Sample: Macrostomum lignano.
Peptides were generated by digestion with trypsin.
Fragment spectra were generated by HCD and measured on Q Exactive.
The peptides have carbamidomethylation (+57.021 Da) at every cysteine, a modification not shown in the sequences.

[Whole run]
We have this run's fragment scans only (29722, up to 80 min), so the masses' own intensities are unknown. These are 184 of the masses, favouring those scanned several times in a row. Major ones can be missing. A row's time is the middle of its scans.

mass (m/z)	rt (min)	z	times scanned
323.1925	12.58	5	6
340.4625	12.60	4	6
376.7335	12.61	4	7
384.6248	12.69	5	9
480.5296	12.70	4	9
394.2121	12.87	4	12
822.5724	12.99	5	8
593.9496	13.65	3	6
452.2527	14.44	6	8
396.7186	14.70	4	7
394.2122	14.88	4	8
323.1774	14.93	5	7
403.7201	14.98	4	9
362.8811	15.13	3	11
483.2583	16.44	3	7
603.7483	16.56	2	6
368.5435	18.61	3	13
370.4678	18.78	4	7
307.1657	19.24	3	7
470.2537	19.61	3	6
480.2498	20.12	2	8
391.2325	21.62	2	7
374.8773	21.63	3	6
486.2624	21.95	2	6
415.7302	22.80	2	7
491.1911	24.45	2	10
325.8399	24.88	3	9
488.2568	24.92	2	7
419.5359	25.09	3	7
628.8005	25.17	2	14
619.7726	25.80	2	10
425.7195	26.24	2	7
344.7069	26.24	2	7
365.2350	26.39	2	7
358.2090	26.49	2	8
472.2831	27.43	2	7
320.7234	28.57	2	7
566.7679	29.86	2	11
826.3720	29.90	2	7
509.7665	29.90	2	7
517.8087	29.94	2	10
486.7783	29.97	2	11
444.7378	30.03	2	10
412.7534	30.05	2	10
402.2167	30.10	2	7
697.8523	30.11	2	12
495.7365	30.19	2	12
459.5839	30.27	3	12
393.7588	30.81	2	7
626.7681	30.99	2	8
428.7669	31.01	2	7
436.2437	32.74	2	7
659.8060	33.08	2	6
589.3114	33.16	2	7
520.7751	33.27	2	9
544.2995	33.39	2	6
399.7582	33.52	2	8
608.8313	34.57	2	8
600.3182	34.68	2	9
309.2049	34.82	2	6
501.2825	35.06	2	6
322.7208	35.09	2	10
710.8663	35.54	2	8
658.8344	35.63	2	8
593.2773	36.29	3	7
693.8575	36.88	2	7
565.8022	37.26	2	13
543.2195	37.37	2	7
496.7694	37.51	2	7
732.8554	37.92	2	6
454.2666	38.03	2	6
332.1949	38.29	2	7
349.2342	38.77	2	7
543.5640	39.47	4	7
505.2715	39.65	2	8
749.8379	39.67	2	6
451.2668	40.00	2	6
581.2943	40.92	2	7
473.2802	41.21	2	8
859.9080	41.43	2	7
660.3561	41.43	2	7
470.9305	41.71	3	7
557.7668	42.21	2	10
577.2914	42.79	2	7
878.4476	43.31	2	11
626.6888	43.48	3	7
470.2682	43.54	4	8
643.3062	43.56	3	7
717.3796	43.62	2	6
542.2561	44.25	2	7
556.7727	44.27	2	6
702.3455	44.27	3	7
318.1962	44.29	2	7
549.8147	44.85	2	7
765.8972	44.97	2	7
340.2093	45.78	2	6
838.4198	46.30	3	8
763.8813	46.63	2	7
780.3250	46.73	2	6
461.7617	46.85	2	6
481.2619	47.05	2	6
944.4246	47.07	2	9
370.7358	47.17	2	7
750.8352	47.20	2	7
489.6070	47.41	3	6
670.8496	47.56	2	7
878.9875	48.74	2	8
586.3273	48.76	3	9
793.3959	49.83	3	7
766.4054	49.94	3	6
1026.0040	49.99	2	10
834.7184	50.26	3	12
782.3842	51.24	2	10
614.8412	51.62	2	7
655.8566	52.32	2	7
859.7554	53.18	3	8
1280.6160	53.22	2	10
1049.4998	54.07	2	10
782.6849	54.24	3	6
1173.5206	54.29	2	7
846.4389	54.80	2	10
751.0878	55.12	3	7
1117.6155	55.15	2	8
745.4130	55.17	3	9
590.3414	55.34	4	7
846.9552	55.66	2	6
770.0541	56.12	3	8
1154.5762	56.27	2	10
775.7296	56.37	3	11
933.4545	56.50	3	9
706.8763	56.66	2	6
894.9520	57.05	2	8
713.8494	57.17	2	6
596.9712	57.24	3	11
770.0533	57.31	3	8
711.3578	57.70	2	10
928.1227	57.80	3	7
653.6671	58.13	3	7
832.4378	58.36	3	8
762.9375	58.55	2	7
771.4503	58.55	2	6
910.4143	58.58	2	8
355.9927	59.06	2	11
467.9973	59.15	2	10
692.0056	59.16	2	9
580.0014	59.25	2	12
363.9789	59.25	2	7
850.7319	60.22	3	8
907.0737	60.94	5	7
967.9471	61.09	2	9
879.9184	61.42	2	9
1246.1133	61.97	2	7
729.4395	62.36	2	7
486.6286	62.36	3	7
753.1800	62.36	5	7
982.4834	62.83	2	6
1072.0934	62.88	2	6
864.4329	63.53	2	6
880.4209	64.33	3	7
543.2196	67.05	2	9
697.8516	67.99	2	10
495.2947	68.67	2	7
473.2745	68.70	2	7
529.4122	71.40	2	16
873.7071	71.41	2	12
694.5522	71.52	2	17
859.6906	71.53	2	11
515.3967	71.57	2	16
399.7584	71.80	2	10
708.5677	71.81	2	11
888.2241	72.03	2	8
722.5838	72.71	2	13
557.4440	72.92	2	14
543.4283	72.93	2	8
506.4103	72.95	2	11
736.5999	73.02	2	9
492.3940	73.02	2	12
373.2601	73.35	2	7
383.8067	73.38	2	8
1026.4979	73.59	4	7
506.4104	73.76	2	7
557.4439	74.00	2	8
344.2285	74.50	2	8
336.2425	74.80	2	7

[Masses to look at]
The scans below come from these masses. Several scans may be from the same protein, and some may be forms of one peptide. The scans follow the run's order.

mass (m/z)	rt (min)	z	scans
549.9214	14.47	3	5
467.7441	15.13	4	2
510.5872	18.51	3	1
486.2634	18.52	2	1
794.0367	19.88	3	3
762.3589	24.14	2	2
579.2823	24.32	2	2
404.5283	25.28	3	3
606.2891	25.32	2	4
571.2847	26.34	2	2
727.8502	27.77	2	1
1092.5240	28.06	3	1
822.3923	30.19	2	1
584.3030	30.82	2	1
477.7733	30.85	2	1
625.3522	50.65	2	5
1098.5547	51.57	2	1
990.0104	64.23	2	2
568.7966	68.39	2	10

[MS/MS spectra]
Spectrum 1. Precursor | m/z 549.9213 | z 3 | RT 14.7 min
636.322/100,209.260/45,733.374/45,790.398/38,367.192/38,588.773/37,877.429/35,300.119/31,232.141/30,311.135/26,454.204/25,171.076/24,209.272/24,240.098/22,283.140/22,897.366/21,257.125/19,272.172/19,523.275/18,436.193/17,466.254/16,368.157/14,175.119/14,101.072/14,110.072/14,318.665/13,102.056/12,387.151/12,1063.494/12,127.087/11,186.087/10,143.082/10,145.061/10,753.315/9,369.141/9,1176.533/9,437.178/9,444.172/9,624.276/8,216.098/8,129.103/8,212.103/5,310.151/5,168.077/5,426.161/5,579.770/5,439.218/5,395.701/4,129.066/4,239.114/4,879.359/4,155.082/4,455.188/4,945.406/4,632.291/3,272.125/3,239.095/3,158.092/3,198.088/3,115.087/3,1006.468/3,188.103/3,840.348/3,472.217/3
Matched peaks: y6 636.322, y7 733.374, y8 790.398, y7++ 367.192, y12++ 588.773, y9 877.429, internal P[Oxidation]GE 300.119, y2 232.141, b4-NH3 311.135, b6-H2O 454.204, internal P[Oxidation]G 171.076, b3-NH3 240.098, b11-H2O 897.366, b3 257.125, y5 523.275, y4 466.254, b5-NH3 368.157, y1 175.119, a1 101.072, immonium H 110.072, y6++ 318.665, immonium E 102.056, internal SP[Oxidation]GE 387.151, y11 1063.494, internal GP-CO 127.087, b2 186.087, internal AA 143.082, internal GS 145.061, b9-H2O 753.315, y12 1176.533, internal P[Oxidation]GESG 444.172, b8-H2O 624.276, internal AGS 216.098, b4-H2O 310.151, b2-H2O 168.077, y12-H2O++ 579.770, y9++ 439.218, y8++ 395.701, internal GA 129.066, b3-H2O 239.114, internal GP 155.082, b6-NH3 455.188, y13++ 632.291, a2 158.092, internal AGS-H2O 198.088, internal AA-CO 115.087, y10 1006.468, b10-H2O 840.348, b6 472.217
Match: QGAAGSP[Oxidation]GESGPP[Oxidation]GPHGR
Match confidence: fairly high

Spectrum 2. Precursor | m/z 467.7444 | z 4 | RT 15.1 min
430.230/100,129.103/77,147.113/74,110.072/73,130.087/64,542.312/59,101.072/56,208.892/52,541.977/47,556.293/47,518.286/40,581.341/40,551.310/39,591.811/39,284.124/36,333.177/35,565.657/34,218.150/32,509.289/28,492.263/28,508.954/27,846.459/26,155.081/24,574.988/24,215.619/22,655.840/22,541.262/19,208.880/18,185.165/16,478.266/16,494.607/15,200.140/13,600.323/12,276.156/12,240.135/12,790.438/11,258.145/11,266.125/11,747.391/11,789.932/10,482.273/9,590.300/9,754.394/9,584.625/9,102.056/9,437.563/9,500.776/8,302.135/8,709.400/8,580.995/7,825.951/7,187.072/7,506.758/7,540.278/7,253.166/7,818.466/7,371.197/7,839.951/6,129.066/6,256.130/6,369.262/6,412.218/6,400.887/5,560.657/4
Matched peaks: y4 430.230, y1-H2O 129.103, y1 147.113, immonium H 110.072, y1-NH3 130.087, immonium Q 101.072, b9++ 556.293, b5 581.341, b10++ 591.811, internal PGE 284.124, y3 333.177, b8++ 492.263, b7 846.459, internal PG 155.081, y4++ 215.619, b11++ 655.840, y5-NH3 541.262, a2 185.165, y2 276.156, y2-H2O 258.145, internal QH 266.125, internal LRPD 482.273, y15+++ 590.300, immonium E 102.056, b11+++ 437.563, b6 709.400, internal GE 187.072, y5-H2O 540.278, a7 818.466, b9+++ 371.197, b3 369.262, y4-H2O 412.218
Match: VLRPDQHHQAQQPGEK
Match confidence: high

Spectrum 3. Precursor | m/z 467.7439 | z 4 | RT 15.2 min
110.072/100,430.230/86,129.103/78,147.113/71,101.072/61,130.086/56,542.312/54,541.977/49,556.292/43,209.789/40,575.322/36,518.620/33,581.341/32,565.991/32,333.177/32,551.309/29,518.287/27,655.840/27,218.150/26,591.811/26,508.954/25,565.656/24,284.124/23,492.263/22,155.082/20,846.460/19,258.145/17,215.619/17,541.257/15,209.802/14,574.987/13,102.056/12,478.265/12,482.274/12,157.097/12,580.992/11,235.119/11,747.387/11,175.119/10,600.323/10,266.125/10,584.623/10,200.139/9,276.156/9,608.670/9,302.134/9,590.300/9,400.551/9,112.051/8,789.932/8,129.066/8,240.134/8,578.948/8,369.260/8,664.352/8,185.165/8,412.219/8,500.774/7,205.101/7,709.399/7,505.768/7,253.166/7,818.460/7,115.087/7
Same precursor as scan 2 and at about the same time. Shared peaks include scan 2's b10++, b11++, y1, y2, y3, y4, y4++ and y15+++.
Matched peaks: immonium H 110.072, y4 430.230, y1-H2O 129.103, y1 147.113, immonium Q 101.072, y1-NH3 130.086, b9++ 556.292, b5 581.341, y3 333.177, b11++ 655.840, b10++ 591.811, internal PGE 284.124, b8++ 492.263, internal PG 155.082, b7 846.460, y2-H2O 258.145, y4++ 215.619, y5-NH3 541.257, immonium E 102.056, internal LRPD 482.274, internal QH 266.125, y2 276.156, y15+++ 590.300, b3 369.260, a2 185.165, y4-H2O 412.219, b6 709.399, a7 818.460
Match: VLRPDQHHQAQQPGEK
Match confidence: high

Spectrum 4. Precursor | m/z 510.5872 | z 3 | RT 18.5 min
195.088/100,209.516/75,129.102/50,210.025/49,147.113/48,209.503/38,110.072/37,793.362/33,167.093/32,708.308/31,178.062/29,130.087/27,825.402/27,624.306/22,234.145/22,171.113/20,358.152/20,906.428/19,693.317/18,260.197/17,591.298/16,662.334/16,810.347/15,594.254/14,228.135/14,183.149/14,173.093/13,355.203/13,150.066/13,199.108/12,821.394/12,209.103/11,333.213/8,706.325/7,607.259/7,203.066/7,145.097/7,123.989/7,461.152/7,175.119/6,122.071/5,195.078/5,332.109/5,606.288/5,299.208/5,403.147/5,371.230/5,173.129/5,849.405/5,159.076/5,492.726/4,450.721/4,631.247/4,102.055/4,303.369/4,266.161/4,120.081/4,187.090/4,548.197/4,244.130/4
Matched peaks: y1-H2O 129.102, y1 147.113, immonium H 110.072, y7 793.362, y1-NH3 130.087, b6 624.306, y2 234.145, y5 591.298, y3 333.213, y6 706.325, internal SDEE 461.152, internal SDE 332.109, immonium E 102.055, b2 266.161
Match: HKTEGALSDEEVSK
Match confidence: high

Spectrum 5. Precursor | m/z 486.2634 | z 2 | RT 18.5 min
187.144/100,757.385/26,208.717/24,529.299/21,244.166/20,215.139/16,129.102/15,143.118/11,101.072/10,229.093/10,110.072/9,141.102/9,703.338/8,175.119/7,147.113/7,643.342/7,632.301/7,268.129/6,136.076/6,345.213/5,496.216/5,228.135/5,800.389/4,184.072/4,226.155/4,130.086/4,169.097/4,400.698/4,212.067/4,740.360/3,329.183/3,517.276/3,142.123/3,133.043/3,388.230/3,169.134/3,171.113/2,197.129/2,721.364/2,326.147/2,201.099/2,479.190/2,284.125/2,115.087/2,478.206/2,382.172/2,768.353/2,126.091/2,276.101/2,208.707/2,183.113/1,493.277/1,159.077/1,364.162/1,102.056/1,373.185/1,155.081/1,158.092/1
Matched peaks: a2 187.144, y7 757.385, y5 529.299, y2 244.166, b2 215.139, y1-H2O 129.102, internal NN 229.093, y1 147.113, y6 643.342, y3 345.213, internal LN 228.135, y2-H2O 226.155, y1-NH3 130.086, y7-NH3 740.360, b3 329.183, b2-H2O 197.129, internal NNP 326.147, internal NN-CO 201.099
Match: TLNNPSTPK
Match confidence: high

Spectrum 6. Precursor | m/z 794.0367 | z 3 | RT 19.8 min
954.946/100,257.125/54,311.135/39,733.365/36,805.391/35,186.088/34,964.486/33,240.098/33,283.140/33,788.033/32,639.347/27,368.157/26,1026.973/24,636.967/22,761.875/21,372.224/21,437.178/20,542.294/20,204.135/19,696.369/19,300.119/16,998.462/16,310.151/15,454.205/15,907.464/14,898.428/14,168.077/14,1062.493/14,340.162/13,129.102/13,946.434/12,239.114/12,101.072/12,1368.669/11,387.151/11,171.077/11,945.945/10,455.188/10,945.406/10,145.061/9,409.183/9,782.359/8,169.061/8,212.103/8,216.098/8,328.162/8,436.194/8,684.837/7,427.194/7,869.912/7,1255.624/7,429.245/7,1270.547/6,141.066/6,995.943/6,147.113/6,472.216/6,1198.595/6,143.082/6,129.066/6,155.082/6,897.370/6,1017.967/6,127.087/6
Matched peaks: y21++ 954.946, b3 257.125, b4-NH3 311.135, y16++ 733.365, y18++ 805.391, b2 186.088, y11 964.486, b3-NH3 240.098, internal GPAG 283.140, p-H2O+++ 788.033, y7 639.347, b5-NH3 368.157, y23++ 1026.973, y17++ 761.875, y4 372.224, y6 542.294, y2 204.135, y8 696.369, internal P[Oxidation]GE 300.119, y22++ 998.462, b4-H2O 310.151, b6-H2O 454.205, y10 907.464, y20++ 898.428, b2-H2O 168.077, y24++ 1062.493, y1-H2O 129.102, y21-NH3++ 946.434, b3-H2O 239.114, a1 101.072, y15 1368.669, internal SP[Oxidation]GE 387.151, internal P[Oxidation]G 171.077, y21-H2O++ 945.945, b6-NH3 455.188, internal GS 145.061, b2-NH3 169.061, internal PN 212.103, internal AGS 216.098, b4 328.162, y15++ 684.837, y19++ 869.912, y14 1255.624, y5 429.245, b23-H2O++ 995.943, y1 147.113, b6 472.216, y13 1198.595, internal AA 143.082, internal GA 129.066, internal GP 155.082, b11-H2O 897.370, y23-H2O++ 1017.967, internal GP-CO 127.087
Match: QGAAGSP[Oxidation]GESGPP[Oxidation]GPHGPNGPP[Oxidation]GPAGK
Match confidence: fairly high

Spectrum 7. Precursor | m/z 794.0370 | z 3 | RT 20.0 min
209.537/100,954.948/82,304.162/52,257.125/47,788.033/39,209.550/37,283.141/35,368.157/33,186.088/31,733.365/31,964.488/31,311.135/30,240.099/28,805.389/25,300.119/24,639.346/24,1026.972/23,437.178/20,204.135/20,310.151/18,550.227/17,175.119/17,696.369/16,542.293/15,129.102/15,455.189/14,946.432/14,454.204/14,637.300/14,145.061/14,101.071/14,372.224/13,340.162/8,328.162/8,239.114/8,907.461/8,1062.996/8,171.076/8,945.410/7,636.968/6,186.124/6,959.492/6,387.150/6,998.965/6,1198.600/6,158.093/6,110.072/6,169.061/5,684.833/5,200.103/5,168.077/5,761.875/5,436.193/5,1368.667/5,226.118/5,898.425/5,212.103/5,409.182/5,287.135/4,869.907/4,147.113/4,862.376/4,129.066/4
Same precursor as scan 6 and at about the same time. Recurring here: that scan's y15++, y16++, y17++, y18++, y19++, y20++, y21++ and y23++.
Matched peaks: y21++ 954.948, b3 257.125, p-H2O+++ 788.033, internal GPAG 283.141, b5-NH3 368.157, b2 186.088, y16++ 733.365, y11 964.488, b4-NH3 311.135, b3-NH3 240.099, y18++ 805.389, internal P[Oxidation]GE 300.119, y7 639.346, y23++ 1026.972, y2 204.135, b4-H2O 310.151, y8 696.369, y6 542.293, y1-H2O 129.102, b6-NH3 455.189, y21-NH3++ 946.432, b6-H2O 454.204, internal GS 145.061, a1 101.071, y4 372.224, b4 328.162, b3-H2O 239.114, y10 907.461, internal P[Oxidation]G 171.076, y2-H2O 186.124, internal SP[Oxidation]GE 387.150, y13 1198.600, a2 158.093, immonium H 110.072, b2-NH3 169.061, y15++ 684.833, internal GAA 200.103, b2-H2O 168.077, y17++ 761.875, y15 1368.667, internal GPA 226.118, y20++ 898.425, internal PN 212.103, internal AAGS 287.135, y19++ 869.907, y1 147.113, b20-H2O++ 862.376, internal GA 129.066
Match: QGAAGSP[Oxidation]GESGPP[Oxidation]GPHGPNGPP[Oxidation]GPAGK
Match confidence: medium

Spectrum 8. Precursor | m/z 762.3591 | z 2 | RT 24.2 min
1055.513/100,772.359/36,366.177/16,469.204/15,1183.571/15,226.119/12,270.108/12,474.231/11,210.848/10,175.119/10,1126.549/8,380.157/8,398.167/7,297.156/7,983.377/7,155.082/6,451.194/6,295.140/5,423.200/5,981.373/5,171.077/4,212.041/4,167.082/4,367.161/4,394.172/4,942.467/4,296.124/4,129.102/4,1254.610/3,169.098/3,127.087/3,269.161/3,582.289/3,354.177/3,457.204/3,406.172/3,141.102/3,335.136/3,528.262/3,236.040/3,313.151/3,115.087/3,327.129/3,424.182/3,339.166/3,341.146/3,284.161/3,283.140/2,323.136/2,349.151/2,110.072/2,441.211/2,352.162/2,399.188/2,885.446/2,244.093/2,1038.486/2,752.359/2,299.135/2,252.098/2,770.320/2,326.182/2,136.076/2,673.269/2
Matched peaks: y10 1055.513, y7 772.359, b6 469.204, y12 1183.571, internal GPA 226.119, b3 270.108, y4 474.231, y1 175.119, y11 1126.549, b5-H2O 380.157, b5 398.167, internal PAGA 297.156, internal GP 155.082, b6-H2O 451.194, internal P[Oxidation]G 171.077, y9 942.467, y13 1254.610, internal PA 169.098, internal GP-CO 127.087, internal P[Oxidation]GLP[Oxidation]GQ 582.289, y4-NH3 457.204, internal PA-CO 141.102, y10++ 528.262, a4 313.151, b4 341.146, internal P[Oxidation]GL 284.161, internal GPAG 283.140, b4-H2O 323.136, a6 441.211, y8 885.446, y10-NH3 1038.486, b9 752.359, internal P[Oxidation]GQ 299.135, b3-H2O 252.098
Match: DGPAGAP[Oxidation]GLP[Oxidation]GQP[Oxidation]GER
Match confidence: medium

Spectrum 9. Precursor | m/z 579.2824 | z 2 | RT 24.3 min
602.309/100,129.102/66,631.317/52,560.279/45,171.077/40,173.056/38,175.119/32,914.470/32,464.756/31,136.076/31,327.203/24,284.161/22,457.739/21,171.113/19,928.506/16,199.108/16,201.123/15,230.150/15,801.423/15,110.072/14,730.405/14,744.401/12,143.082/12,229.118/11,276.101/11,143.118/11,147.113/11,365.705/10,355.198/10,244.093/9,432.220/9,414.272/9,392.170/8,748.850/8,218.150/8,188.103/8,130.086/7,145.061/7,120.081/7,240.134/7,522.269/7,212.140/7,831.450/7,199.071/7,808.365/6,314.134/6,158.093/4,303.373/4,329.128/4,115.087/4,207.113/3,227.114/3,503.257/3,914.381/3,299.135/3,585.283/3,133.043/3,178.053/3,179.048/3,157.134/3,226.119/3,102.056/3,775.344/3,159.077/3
Matched peaks: y7 631.317, y6 560.279, b2 173.056, y1 175.119, y10 914.470, internal P[Oxidation]GL 284.161, y10++ 457.739, y9 801.423, y8 744.401, internal AP[Oxidation]GL 355.198, b3 244.093, y4 432.220, a2 145.061, y1-NH3 158.093, y5 503.257, internal GAP[Oxidation]G 299.135, immonium E 102.056
Match: DGAP[Oxidation]GLAGAAGER
Match confidence: fairly high

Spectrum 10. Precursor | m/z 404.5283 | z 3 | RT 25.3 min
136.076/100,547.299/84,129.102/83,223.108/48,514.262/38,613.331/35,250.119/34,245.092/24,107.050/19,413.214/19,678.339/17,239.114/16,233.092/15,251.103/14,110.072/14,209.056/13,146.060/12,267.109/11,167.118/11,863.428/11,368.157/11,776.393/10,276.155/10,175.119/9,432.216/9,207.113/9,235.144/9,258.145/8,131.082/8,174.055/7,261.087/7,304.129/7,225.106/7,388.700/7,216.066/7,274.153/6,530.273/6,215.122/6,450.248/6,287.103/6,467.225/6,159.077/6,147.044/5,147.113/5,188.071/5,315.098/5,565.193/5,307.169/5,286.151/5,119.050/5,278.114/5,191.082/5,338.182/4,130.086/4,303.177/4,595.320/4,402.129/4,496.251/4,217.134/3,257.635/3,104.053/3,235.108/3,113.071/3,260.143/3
Matched peaks: immonium Y 136.076, y1-H2O 129.102, y4 514.262, y5 613.331, a2 250.119, y3 413.214, immonium H 110.072, y7 863.428, internal THE 368.157, y6 776.393, y2 276.155, y7++ 432.216, y3++ 207.113, y2-H2O 258.145, b2-NH3 261.087, y6++ 388.700, internal VTHE 467.225, y1 147.113, y5++ 307.169, b2 278.114, internal VTH 338.182, y1-NH3 130.086, y5-H2O 595.320, y4-H2O 496.251, y4++ 257.635
Match: NYASYVTHEK
Match confidence: high

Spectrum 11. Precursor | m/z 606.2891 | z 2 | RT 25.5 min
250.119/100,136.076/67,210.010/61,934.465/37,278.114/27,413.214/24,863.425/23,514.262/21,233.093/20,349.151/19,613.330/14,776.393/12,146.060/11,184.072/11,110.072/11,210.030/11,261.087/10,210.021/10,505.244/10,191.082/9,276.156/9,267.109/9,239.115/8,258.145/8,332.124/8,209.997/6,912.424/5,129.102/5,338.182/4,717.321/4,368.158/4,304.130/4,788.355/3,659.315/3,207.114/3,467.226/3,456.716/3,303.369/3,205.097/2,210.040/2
Same neutral mass as scan 10, at another charge and at about the same time. Recurring here: scan 10's b2, y2, y3, y4, y5, y6 and y7.
Matched peaks: a2 250.119, immonium Y 136.076, y8 934.465, b2 278.114, y3 413.214, y7 863.425, y4 514.262, b3 349.151, y5 613.330, y6 776.393, immonium H 110.072, b2-NH3 261.087, y2 276.156, internal HE 267.109, internal TH 239.115, y2-H2O 258.145, b3-NH3 332.124, y1-H2O 129.102, internal VTH 338.182, internal THE 368.158, internal VTHE 467.226
Match: NYASYVTHEK
Match confidence: high

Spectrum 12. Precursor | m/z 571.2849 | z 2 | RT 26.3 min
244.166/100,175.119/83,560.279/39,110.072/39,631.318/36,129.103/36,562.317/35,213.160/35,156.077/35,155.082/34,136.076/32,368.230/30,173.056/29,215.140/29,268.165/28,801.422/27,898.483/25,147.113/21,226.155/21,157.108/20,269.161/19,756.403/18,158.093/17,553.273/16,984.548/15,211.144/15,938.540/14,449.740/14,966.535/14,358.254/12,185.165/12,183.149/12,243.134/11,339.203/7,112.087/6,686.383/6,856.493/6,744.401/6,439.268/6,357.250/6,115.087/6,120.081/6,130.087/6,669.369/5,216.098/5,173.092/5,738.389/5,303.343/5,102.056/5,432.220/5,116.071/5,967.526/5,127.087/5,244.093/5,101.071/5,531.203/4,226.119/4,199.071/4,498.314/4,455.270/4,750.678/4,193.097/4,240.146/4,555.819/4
Compared with scan 9, this peptide measures about 16.00 Da lighter. Recurring here: that scan's b2, b3, y1, y4, y6, y7, y8 and y9. Shifted by that mass, divided by the ion's charge: scan 9's y10 to 898.483, y10++ to 449.740.
Matched peaks: y1 175.119, y6 560.279, y7 631.318, b2 173.056, internal PGL 268.165, y9 801.422, y10 898.483, y1-H2O 157.108, y1-NH3 158.093, y10++ 449.740, internal APGL 339.203, immonium R-NH3 112.087, y8 744.401, a3 216.098, immonium E 102.056, y4 432.220, b3 244.093, internal GAP 226.119
Match: DGAPGLAGAAGER
Match confidence: high

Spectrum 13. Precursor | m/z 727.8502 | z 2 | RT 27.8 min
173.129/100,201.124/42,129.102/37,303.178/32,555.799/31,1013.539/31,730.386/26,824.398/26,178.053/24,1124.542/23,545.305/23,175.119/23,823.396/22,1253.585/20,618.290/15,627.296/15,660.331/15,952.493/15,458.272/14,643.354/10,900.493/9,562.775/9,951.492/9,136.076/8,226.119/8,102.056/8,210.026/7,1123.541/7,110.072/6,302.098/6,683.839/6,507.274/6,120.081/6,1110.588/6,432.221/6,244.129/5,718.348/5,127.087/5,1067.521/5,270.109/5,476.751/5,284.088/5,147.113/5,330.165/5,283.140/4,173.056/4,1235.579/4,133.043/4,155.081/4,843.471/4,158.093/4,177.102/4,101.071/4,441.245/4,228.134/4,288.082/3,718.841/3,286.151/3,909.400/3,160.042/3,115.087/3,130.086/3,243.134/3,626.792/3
Matched peaks: y11++ 555.799, y10 1013.539, y7 730.386, y1 175.119, y4 458.272, y6 643.354, y9 900.493, y10++ 507.274, y11 1110.588, internal DGP 270.109, b2 173.056, y8 843.471, y1-NH3 158.093, immonium Q 101.071, y4-NH3 441.245, b3 288.082, p-H2O++ 718.841
Match: GDDGPP[Oxidation]GISGQP[Oxidation]GLR
Match confidence: medium

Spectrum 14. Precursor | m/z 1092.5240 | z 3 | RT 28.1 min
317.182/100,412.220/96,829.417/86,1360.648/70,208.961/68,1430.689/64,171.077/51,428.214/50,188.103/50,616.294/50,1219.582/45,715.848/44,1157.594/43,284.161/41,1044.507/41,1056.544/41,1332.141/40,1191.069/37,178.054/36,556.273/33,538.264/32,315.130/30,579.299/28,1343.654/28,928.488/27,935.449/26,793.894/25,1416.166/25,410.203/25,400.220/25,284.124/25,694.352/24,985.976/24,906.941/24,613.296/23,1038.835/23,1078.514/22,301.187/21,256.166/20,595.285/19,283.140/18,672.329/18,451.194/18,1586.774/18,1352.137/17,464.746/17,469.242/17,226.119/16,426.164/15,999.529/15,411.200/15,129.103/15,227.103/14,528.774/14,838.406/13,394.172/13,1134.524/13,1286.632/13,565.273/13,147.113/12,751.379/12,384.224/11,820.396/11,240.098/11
Matched peaks: y3 317.182, internal P[Oxidation]GLQ 412.220, y8 829.417, y29++ 1360.648, y15 1430.689, internal P[Oxidation]G 171.077, b5 428.214, y6 616.294, y26++ 1219.582, y15++ 715.848, y12 1157.594, internal P[Oxidation]GL 284.161, y33+++ 1044.507, y11 1056.544, y28++ 1332.141, y25++ 1191.069, b6 556.273, b6-H2O 538.264, b4 315.130, y12++ 579.299, y14 1343.654, y9 928.488, y20++ 935.449, y17++ 793.894, y30-NH3++ 1416.166, b5-H2O 410.203, a5 400.220, internal GPE 284.124, y21++ 985.976, y19++ 906.941, b7 613.296, y23++ 1078.514, b7-H2O 595.285, internal QGP 283.140, y14++ 672.329, y17 1586.774, y29-NH3++ 1352.137, y9++ 464.746, internal P[Oxidation]GLQG 469.242, internal PQ 226.119, y10 999.529, internal QGPQ 411.200, y1-H2O 129.103, internal PE 227.103, y11++ 528.774, b9 838.406, y13 1286.632, internal PQGPQG 565.273, y1 147.113, b9-H2O 820.396, b3-H2O 240.098
Match: GSP[Oxidation]GLQGPQGPQGQTGPEGVSGETGAVGRP[Oxidation]GEP[Oxidation]GK
Match confidence: medium

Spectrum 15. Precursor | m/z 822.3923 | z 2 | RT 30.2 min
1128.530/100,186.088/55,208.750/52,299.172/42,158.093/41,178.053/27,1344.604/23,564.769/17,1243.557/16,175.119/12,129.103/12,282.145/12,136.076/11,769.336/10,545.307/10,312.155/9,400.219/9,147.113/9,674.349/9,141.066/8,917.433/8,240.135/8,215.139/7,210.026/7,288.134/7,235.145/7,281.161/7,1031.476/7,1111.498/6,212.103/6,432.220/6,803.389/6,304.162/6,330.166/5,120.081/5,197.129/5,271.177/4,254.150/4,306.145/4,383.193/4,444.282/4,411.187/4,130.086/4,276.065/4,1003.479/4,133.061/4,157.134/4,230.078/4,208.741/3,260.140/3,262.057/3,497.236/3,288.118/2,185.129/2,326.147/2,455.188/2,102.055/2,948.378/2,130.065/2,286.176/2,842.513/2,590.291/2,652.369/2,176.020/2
Matched peaks: y9 1128.530, b2 186.088, b3 299.172, a2 158.093, y11 1344.604, y9++ 564.769, y10 1243.557, y1 175.119, b3-NH3 282.145, y4 545.307, internal LTD-H2O 312.155, b4 400.219, y5 674.349, y7 917.433, internal LT 215.139, b3-H2O 281.161, y8 1031.476, y9-NH3 1111.498, internal PN 212.103, y3 432.220, y6 803.389, y2 304.162, internal LTD 330.166, internal LT-H2O 197.129, a3 271.177, b4-NH3 383.193, internal AL-CO 157.134, b5-H2O 497.236, internal AL 185.129, internal PNN 326.147, internal PNNE 455.188, immonium E 102.055, internal ALT 286.176
Match: NALTDPNNEELQER picked at isotope +1
Match confidence: high

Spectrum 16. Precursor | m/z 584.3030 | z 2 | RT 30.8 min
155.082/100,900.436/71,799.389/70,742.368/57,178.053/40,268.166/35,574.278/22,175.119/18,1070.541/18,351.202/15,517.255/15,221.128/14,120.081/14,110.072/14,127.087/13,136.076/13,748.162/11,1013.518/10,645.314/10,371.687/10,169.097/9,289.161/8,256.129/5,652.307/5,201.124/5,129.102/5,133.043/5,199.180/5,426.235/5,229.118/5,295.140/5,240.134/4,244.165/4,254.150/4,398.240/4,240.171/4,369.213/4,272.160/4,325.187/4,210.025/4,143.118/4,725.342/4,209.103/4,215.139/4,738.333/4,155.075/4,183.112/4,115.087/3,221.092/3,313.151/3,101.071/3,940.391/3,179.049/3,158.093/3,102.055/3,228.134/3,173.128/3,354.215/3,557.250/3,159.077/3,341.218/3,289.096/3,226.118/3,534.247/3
Matched peaks: b2 155.082, y10 900.436, y9 799.389, y8 742.368, b3 268.166, y6 574.278, y1 175.119, y12 1070.541, b4-H2O 351.202, y5 517.255, a2 127.087, y11 1013.518, y7 645.314, y8++ 371.687, internal PA 169.097, y3 289.161, internal TGP 256.129, b5 426.235, internal GLT-H2O 254.150, a5 398.240, a3 240.171, b4 369.213, internal GLT 272.160, y8-NH3 725.342, internal LT 215.139, y1-NH3 158.093, y6-NH3 557.250, internal TG 159.077, a4 341.218, internal GPA 226.118
Match: PGLTGPAGPMGGR
Match confidence: high

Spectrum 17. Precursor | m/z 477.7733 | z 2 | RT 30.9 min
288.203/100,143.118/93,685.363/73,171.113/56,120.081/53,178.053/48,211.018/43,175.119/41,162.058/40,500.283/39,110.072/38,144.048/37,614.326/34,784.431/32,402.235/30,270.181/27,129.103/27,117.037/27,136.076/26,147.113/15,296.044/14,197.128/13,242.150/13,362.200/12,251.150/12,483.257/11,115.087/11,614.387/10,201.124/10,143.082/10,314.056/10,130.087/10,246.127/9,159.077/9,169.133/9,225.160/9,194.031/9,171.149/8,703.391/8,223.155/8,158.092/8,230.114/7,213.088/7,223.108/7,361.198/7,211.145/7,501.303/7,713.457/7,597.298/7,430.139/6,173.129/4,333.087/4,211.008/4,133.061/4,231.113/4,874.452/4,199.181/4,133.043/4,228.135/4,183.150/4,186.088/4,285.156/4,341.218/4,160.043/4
Matched peaks: y2 288.203, a2 143.118, y6 685.363, b2 171.113, y1 175.119, y4 500.283, y5 614.326, y7 784.431, b3 270.181, y4-NH3 483.257, y1-NH3 158.092, internal PD 213.088, y5-NH3 597.298, internal AN 186.088, internal VAN 285.156, b4 341.218
Match: GLVANPDLR
Match confidence: high

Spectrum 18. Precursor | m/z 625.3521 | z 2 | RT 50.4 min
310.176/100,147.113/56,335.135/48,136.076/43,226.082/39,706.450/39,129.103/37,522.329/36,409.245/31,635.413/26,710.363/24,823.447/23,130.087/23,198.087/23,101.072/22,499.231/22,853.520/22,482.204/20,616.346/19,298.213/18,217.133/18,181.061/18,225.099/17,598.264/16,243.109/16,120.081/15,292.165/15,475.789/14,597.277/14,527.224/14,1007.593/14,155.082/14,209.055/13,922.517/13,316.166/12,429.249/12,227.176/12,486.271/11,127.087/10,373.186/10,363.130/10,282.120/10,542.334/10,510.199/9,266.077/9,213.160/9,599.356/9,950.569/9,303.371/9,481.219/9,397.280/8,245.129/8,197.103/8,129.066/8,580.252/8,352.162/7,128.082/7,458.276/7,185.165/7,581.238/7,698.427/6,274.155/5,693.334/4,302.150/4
Matched peaks: y2 310.176, y1 147.113, immonium Y 136.076, b2-NH3 226.082, y6 706.450, y1-H2O 129.103, y4 522.329, y3 409.245, y5 635.413, b7-H2O 710.363, b8-H2O 823.447, y1-NH3 130.087, a1 101.072, y7 853.520, p-H2O++ 616.346, internal AIL 298.213, internal PF-CO 217.133, b2-H2O 225.099, b6-NH3 598.264, b2 243.109, immonium F 120.081, y2-H2O 292.165, y8++ 475.789, b6-H2O 597.277, b5-NH3 527.224, y9 1007.593, internal GP 155.082, b9-H2O 922.517, internal PFA 316.166, internal PFAI 429.249, internal IL 227.176, internal GP-CO 127.087, internal GPFA 373.186, b3-H2O 282.120, internal PFAIL 542.334, internal LV 213.160, y8 950.569, internal AILV 397.280, internal PF 245.129, internal LV-CO 185.165, internal GPF 302.150
Match: QNGPFAILVYK
Match confidence: high

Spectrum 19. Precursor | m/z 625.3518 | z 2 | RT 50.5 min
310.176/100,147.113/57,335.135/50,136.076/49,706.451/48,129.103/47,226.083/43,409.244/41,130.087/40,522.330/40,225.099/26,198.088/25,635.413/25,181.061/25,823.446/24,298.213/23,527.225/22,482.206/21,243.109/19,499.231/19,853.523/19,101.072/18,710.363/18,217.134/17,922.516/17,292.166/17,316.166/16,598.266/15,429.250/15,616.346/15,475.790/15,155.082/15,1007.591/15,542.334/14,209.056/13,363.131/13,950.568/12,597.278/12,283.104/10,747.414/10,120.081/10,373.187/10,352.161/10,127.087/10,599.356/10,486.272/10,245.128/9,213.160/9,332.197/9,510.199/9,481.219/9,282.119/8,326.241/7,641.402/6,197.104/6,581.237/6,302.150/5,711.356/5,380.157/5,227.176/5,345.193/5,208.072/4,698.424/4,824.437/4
Same precursor as scan 18 and at about the same time. Shared peaks include scan 18's y3, y4, y5, y6, y7, y8, y8++ and y9.
Matched peaks: y2 310.176, y1 147.113, immonium Y 136.076, y6 706.451, y1-H2O 129.103, b2-NH3 226.083, y3 409.244, y1-NH3 130.087, y4 522.330, b2-H2O 225.099, y5 635.413, b8-H2O 823.446, internal AIL 298.213, b5-NH3 527.225, b2 243.109, y7 853.523, a1 101.072, b7-H2O 710.363, internal PF-CO 217.134, b9-H2O 922.516, y2-H2O 292.166, internal PFA 316.166, b6-NH3 598.266, internal PFAI 429.250, p-H2O++ 616.346, y8++ 475.790, internal GP 155.082, y9 1007.591, internal PFAIL 542.334, y8 950.568, b6-H2O 597.278, b3-NH3 283.104, immonium F 120.081, internal GPFA 373.187, internal GP-CO 127.087, internal PF 245.128, internal LV 213.160, internal FAI 332.197, b3-H2O 282.119, internal ILV 326.241, internal PFAILV 641.402, internal GPF 302.150, b4-NH3 380.157, internal IL 227.176, b8-NH3 824.437
Match: QNGPFAILVYK
Match confidence: high

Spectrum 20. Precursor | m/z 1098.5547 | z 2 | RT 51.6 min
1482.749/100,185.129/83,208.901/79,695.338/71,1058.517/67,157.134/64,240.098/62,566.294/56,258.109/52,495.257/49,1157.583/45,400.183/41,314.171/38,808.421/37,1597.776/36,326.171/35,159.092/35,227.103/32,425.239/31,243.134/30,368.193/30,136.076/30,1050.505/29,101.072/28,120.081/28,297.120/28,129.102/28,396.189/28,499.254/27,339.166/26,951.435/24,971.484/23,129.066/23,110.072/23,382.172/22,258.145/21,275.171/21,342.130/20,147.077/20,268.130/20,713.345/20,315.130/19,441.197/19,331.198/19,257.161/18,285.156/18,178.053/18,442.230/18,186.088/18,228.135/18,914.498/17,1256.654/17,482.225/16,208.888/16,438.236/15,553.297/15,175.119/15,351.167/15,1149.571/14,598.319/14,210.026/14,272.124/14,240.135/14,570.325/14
Matched peaks: nothing assigned
Match: unassigned

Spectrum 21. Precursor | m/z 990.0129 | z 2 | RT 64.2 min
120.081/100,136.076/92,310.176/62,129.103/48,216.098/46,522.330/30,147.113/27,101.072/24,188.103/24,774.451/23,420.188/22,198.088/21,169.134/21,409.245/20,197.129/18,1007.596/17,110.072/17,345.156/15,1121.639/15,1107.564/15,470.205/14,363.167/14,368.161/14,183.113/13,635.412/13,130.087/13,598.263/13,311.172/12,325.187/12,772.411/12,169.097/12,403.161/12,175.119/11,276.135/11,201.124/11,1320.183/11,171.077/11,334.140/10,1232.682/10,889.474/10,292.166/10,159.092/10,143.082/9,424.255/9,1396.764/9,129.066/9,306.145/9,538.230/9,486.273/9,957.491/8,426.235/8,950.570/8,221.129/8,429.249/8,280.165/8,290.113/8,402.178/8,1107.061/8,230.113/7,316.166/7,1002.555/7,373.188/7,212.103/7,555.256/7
Compared with scan 18, this peptide measures about 729.32 Da heavier. The peaks in common include that scan's y1, y2, y3, y4, y5, y8 and y9.
Matched peaks: immonium F 120.081, immonium Y 136.076, y2 310.176, y1-H2O 129.103, b2 216.098, y4 522.330, y1 147.113, immonium Q 101.072, a2 188.103, b4 420.188, b2-H2O 198.088, y3 409.245, y9 1007.596, b3-H2O 345.156, y10 1121.639, b3 363.167, internal FGY 368.161, y5 635.412, y1-NH3 130.087, b4-NH3 403.161, internal FQ 276.135, y2-H2O 292.166, y12 1396.764, internal TFG 306.145, y8 950.570, internal PFAI 429.249, b4-H2O 402.178, internal PFA 316.166, internal GPFA 373.188
Match: NTFGYFQNGPFAILVYK
Match confidence: high

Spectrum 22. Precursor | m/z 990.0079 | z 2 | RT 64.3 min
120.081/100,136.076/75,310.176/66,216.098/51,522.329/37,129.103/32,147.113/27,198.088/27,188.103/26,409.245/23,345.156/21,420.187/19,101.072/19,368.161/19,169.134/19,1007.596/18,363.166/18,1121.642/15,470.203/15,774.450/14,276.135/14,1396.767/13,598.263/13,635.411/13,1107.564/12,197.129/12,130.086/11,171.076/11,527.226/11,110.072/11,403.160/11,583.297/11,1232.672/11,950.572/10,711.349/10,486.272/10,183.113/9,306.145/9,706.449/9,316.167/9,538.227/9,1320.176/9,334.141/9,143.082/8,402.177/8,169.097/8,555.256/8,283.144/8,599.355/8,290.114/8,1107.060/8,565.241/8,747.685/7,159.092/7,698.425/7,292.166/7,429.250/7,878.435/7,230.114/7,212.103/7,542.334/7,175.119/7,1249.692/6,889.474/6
The same precursor as scan 21 and at about the same time. Shared peaks include that scan's y2, y3, y4, y5, y8, y9, y10 and y12.
Matched peaks: immonium F 120.081, immonium Y 136.076, y2 310.176, b2 216.098, y4 522.329, y1-H2O 129.103, y1 147.113, b2-H2O 198.088, a2 188.103, y3 409.245, b3-H2O 345.156, b4 420.187, immonium Q 101.072, internal FGY 368.161, y9 1007.596, b3 363.166, y10 1121.642, internal FQ 276.135, y12 1396.767, y5 635.411, y1-NH3 130.086, b4-NH3 403.160, y11-NH3 1232.672, y8 950.572, internal TFG 306.145, y6 706.449, internal PFA 316.167, b4-H2O 402.177, b5-H2O 565.241, y2-H2O 292.166, internal PFAI 429.250, internal PFAIL 542.334, y11 1249.692
Match: NTFGYFQNGPFAILVYK
Match confidence: high

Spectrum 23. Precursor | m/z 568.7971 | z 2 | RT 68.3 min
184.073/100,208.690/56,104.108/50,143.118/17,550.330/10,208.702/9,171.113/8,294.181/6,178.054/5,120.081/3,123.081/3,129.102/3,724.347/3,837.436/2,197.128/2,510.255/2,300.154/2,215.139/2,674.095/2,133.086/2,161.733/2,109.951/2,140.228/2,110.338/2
Matched peaks: nothing assigned
Match: none found

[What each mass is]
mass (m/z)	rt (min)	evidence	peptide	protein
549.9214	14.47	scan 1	QGAAGSP[Oxidation]GESGPP[Oxidation]GPHGR	a variant or close relative of Fibrillar collagen NC1 domain-containing protein (A0A1I8FVY8)
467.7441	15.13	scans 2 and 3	VLRPDQHHQAQQPGEK	Uncharacterized protein (A0A267ETU6)
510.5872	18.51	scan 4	HKTEGALSDEEVSK	Uncharacterized protein (A0A267ETU6)
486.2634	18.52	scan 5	TLNNPSTPK	Uncharacterized protein (A0A267ETU6)
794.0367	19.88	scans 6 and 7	QGAAGSP[Oxidation]GESGPP[Oxidation]GPHGPNGPP[Oxidation]GPAGK	Fibrillar collagen NC1 domain-containing protein (A0A1I8FVY8)
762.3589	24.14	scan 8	DGPAGAP[Oxidation]GLP[Oxidation]GQP[Oxidation]GER (uncertain)	Fibrillar collagen NC1 domain-containing protein (A0A1I8FVY8), if the peptide is right
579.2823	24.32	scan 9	DGAP[Oxidation]GLAGAAGER	Fibrillar collagen NC1 domain-containing protein (A0A1I8FVY8)
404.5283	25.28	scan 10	NYASYVTHEK	Dynein light chain (A0A267F0U4)
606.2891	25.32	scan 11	NYASYVTHEK	Dynein light chain (A0A267F0U4)
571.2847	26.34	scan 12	DGAPGLAGAAGER	Fibrillar collagen NC1 domain-containing protein (A0A1I8FVY8)
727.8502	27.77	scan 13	GDDGPP[Oxidation]GISGQP[Oxidation]GLR (uncertain)	Fibrillar collagen NC1 domain-containing protein (A0A1I8FVY8), if the peptide is right
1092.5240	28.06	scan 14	GSP[Oxidation]GLQGPQGPQGQTGPEGVSGETGAVGRP[Oxidation]GEP[Oxidation]GK (uncertain)	Fibrillar collagen NC1 domain-containing protein (A0A1I8FVY8), if the peptide is right
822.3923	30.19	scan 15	NALTDPNNEELQER picked at isotope +1	Uncharacterized protein (A0A267ETU6)
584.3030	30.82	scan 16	PGLTGPAGPMGGR	Fibrillar collagen NC1 domain-containing protein (A0A1I8FVY8)
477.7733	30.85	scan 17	GLVANPDLR	Uncharacterized protein (A0A267ETU6)
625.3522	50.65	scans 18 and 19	QNGPFAILVYK	Dynein light chain (A0A267F0U4)
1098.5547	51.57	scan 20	unlabelled	-
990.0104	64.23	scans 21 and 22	NTFGYFQNGPFAILVYK	Dynein light chain (A0A267F0U4)
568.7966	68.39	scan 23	unlabelled	-

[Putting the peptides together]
- Scans 1, 6, 9, 12 and 16: 4 peptides of Fibrillar collagen NC1 domain-containing protein (A0A1I8FVY8) or of its close relatives. Scans 7, 8, 13 and 14 may belong here too.
- Scans 2, 3, 4, 5, 15 and 17: 5 peptides of Uncharacterized protein (BOX15_Mlig003528g1, A0A267ETU6). These scans cover residues 67-80, 168-181, 228-236, 283-298 and 314-322 of its 330 residues.
- Scans 10, 11, 18, 19, 21 and 22: 3 peptides of Dynein light chain (BOX15_Mlig021901g1, A0A267F0U4). These scans cover residues 82-108 of its 111 residues.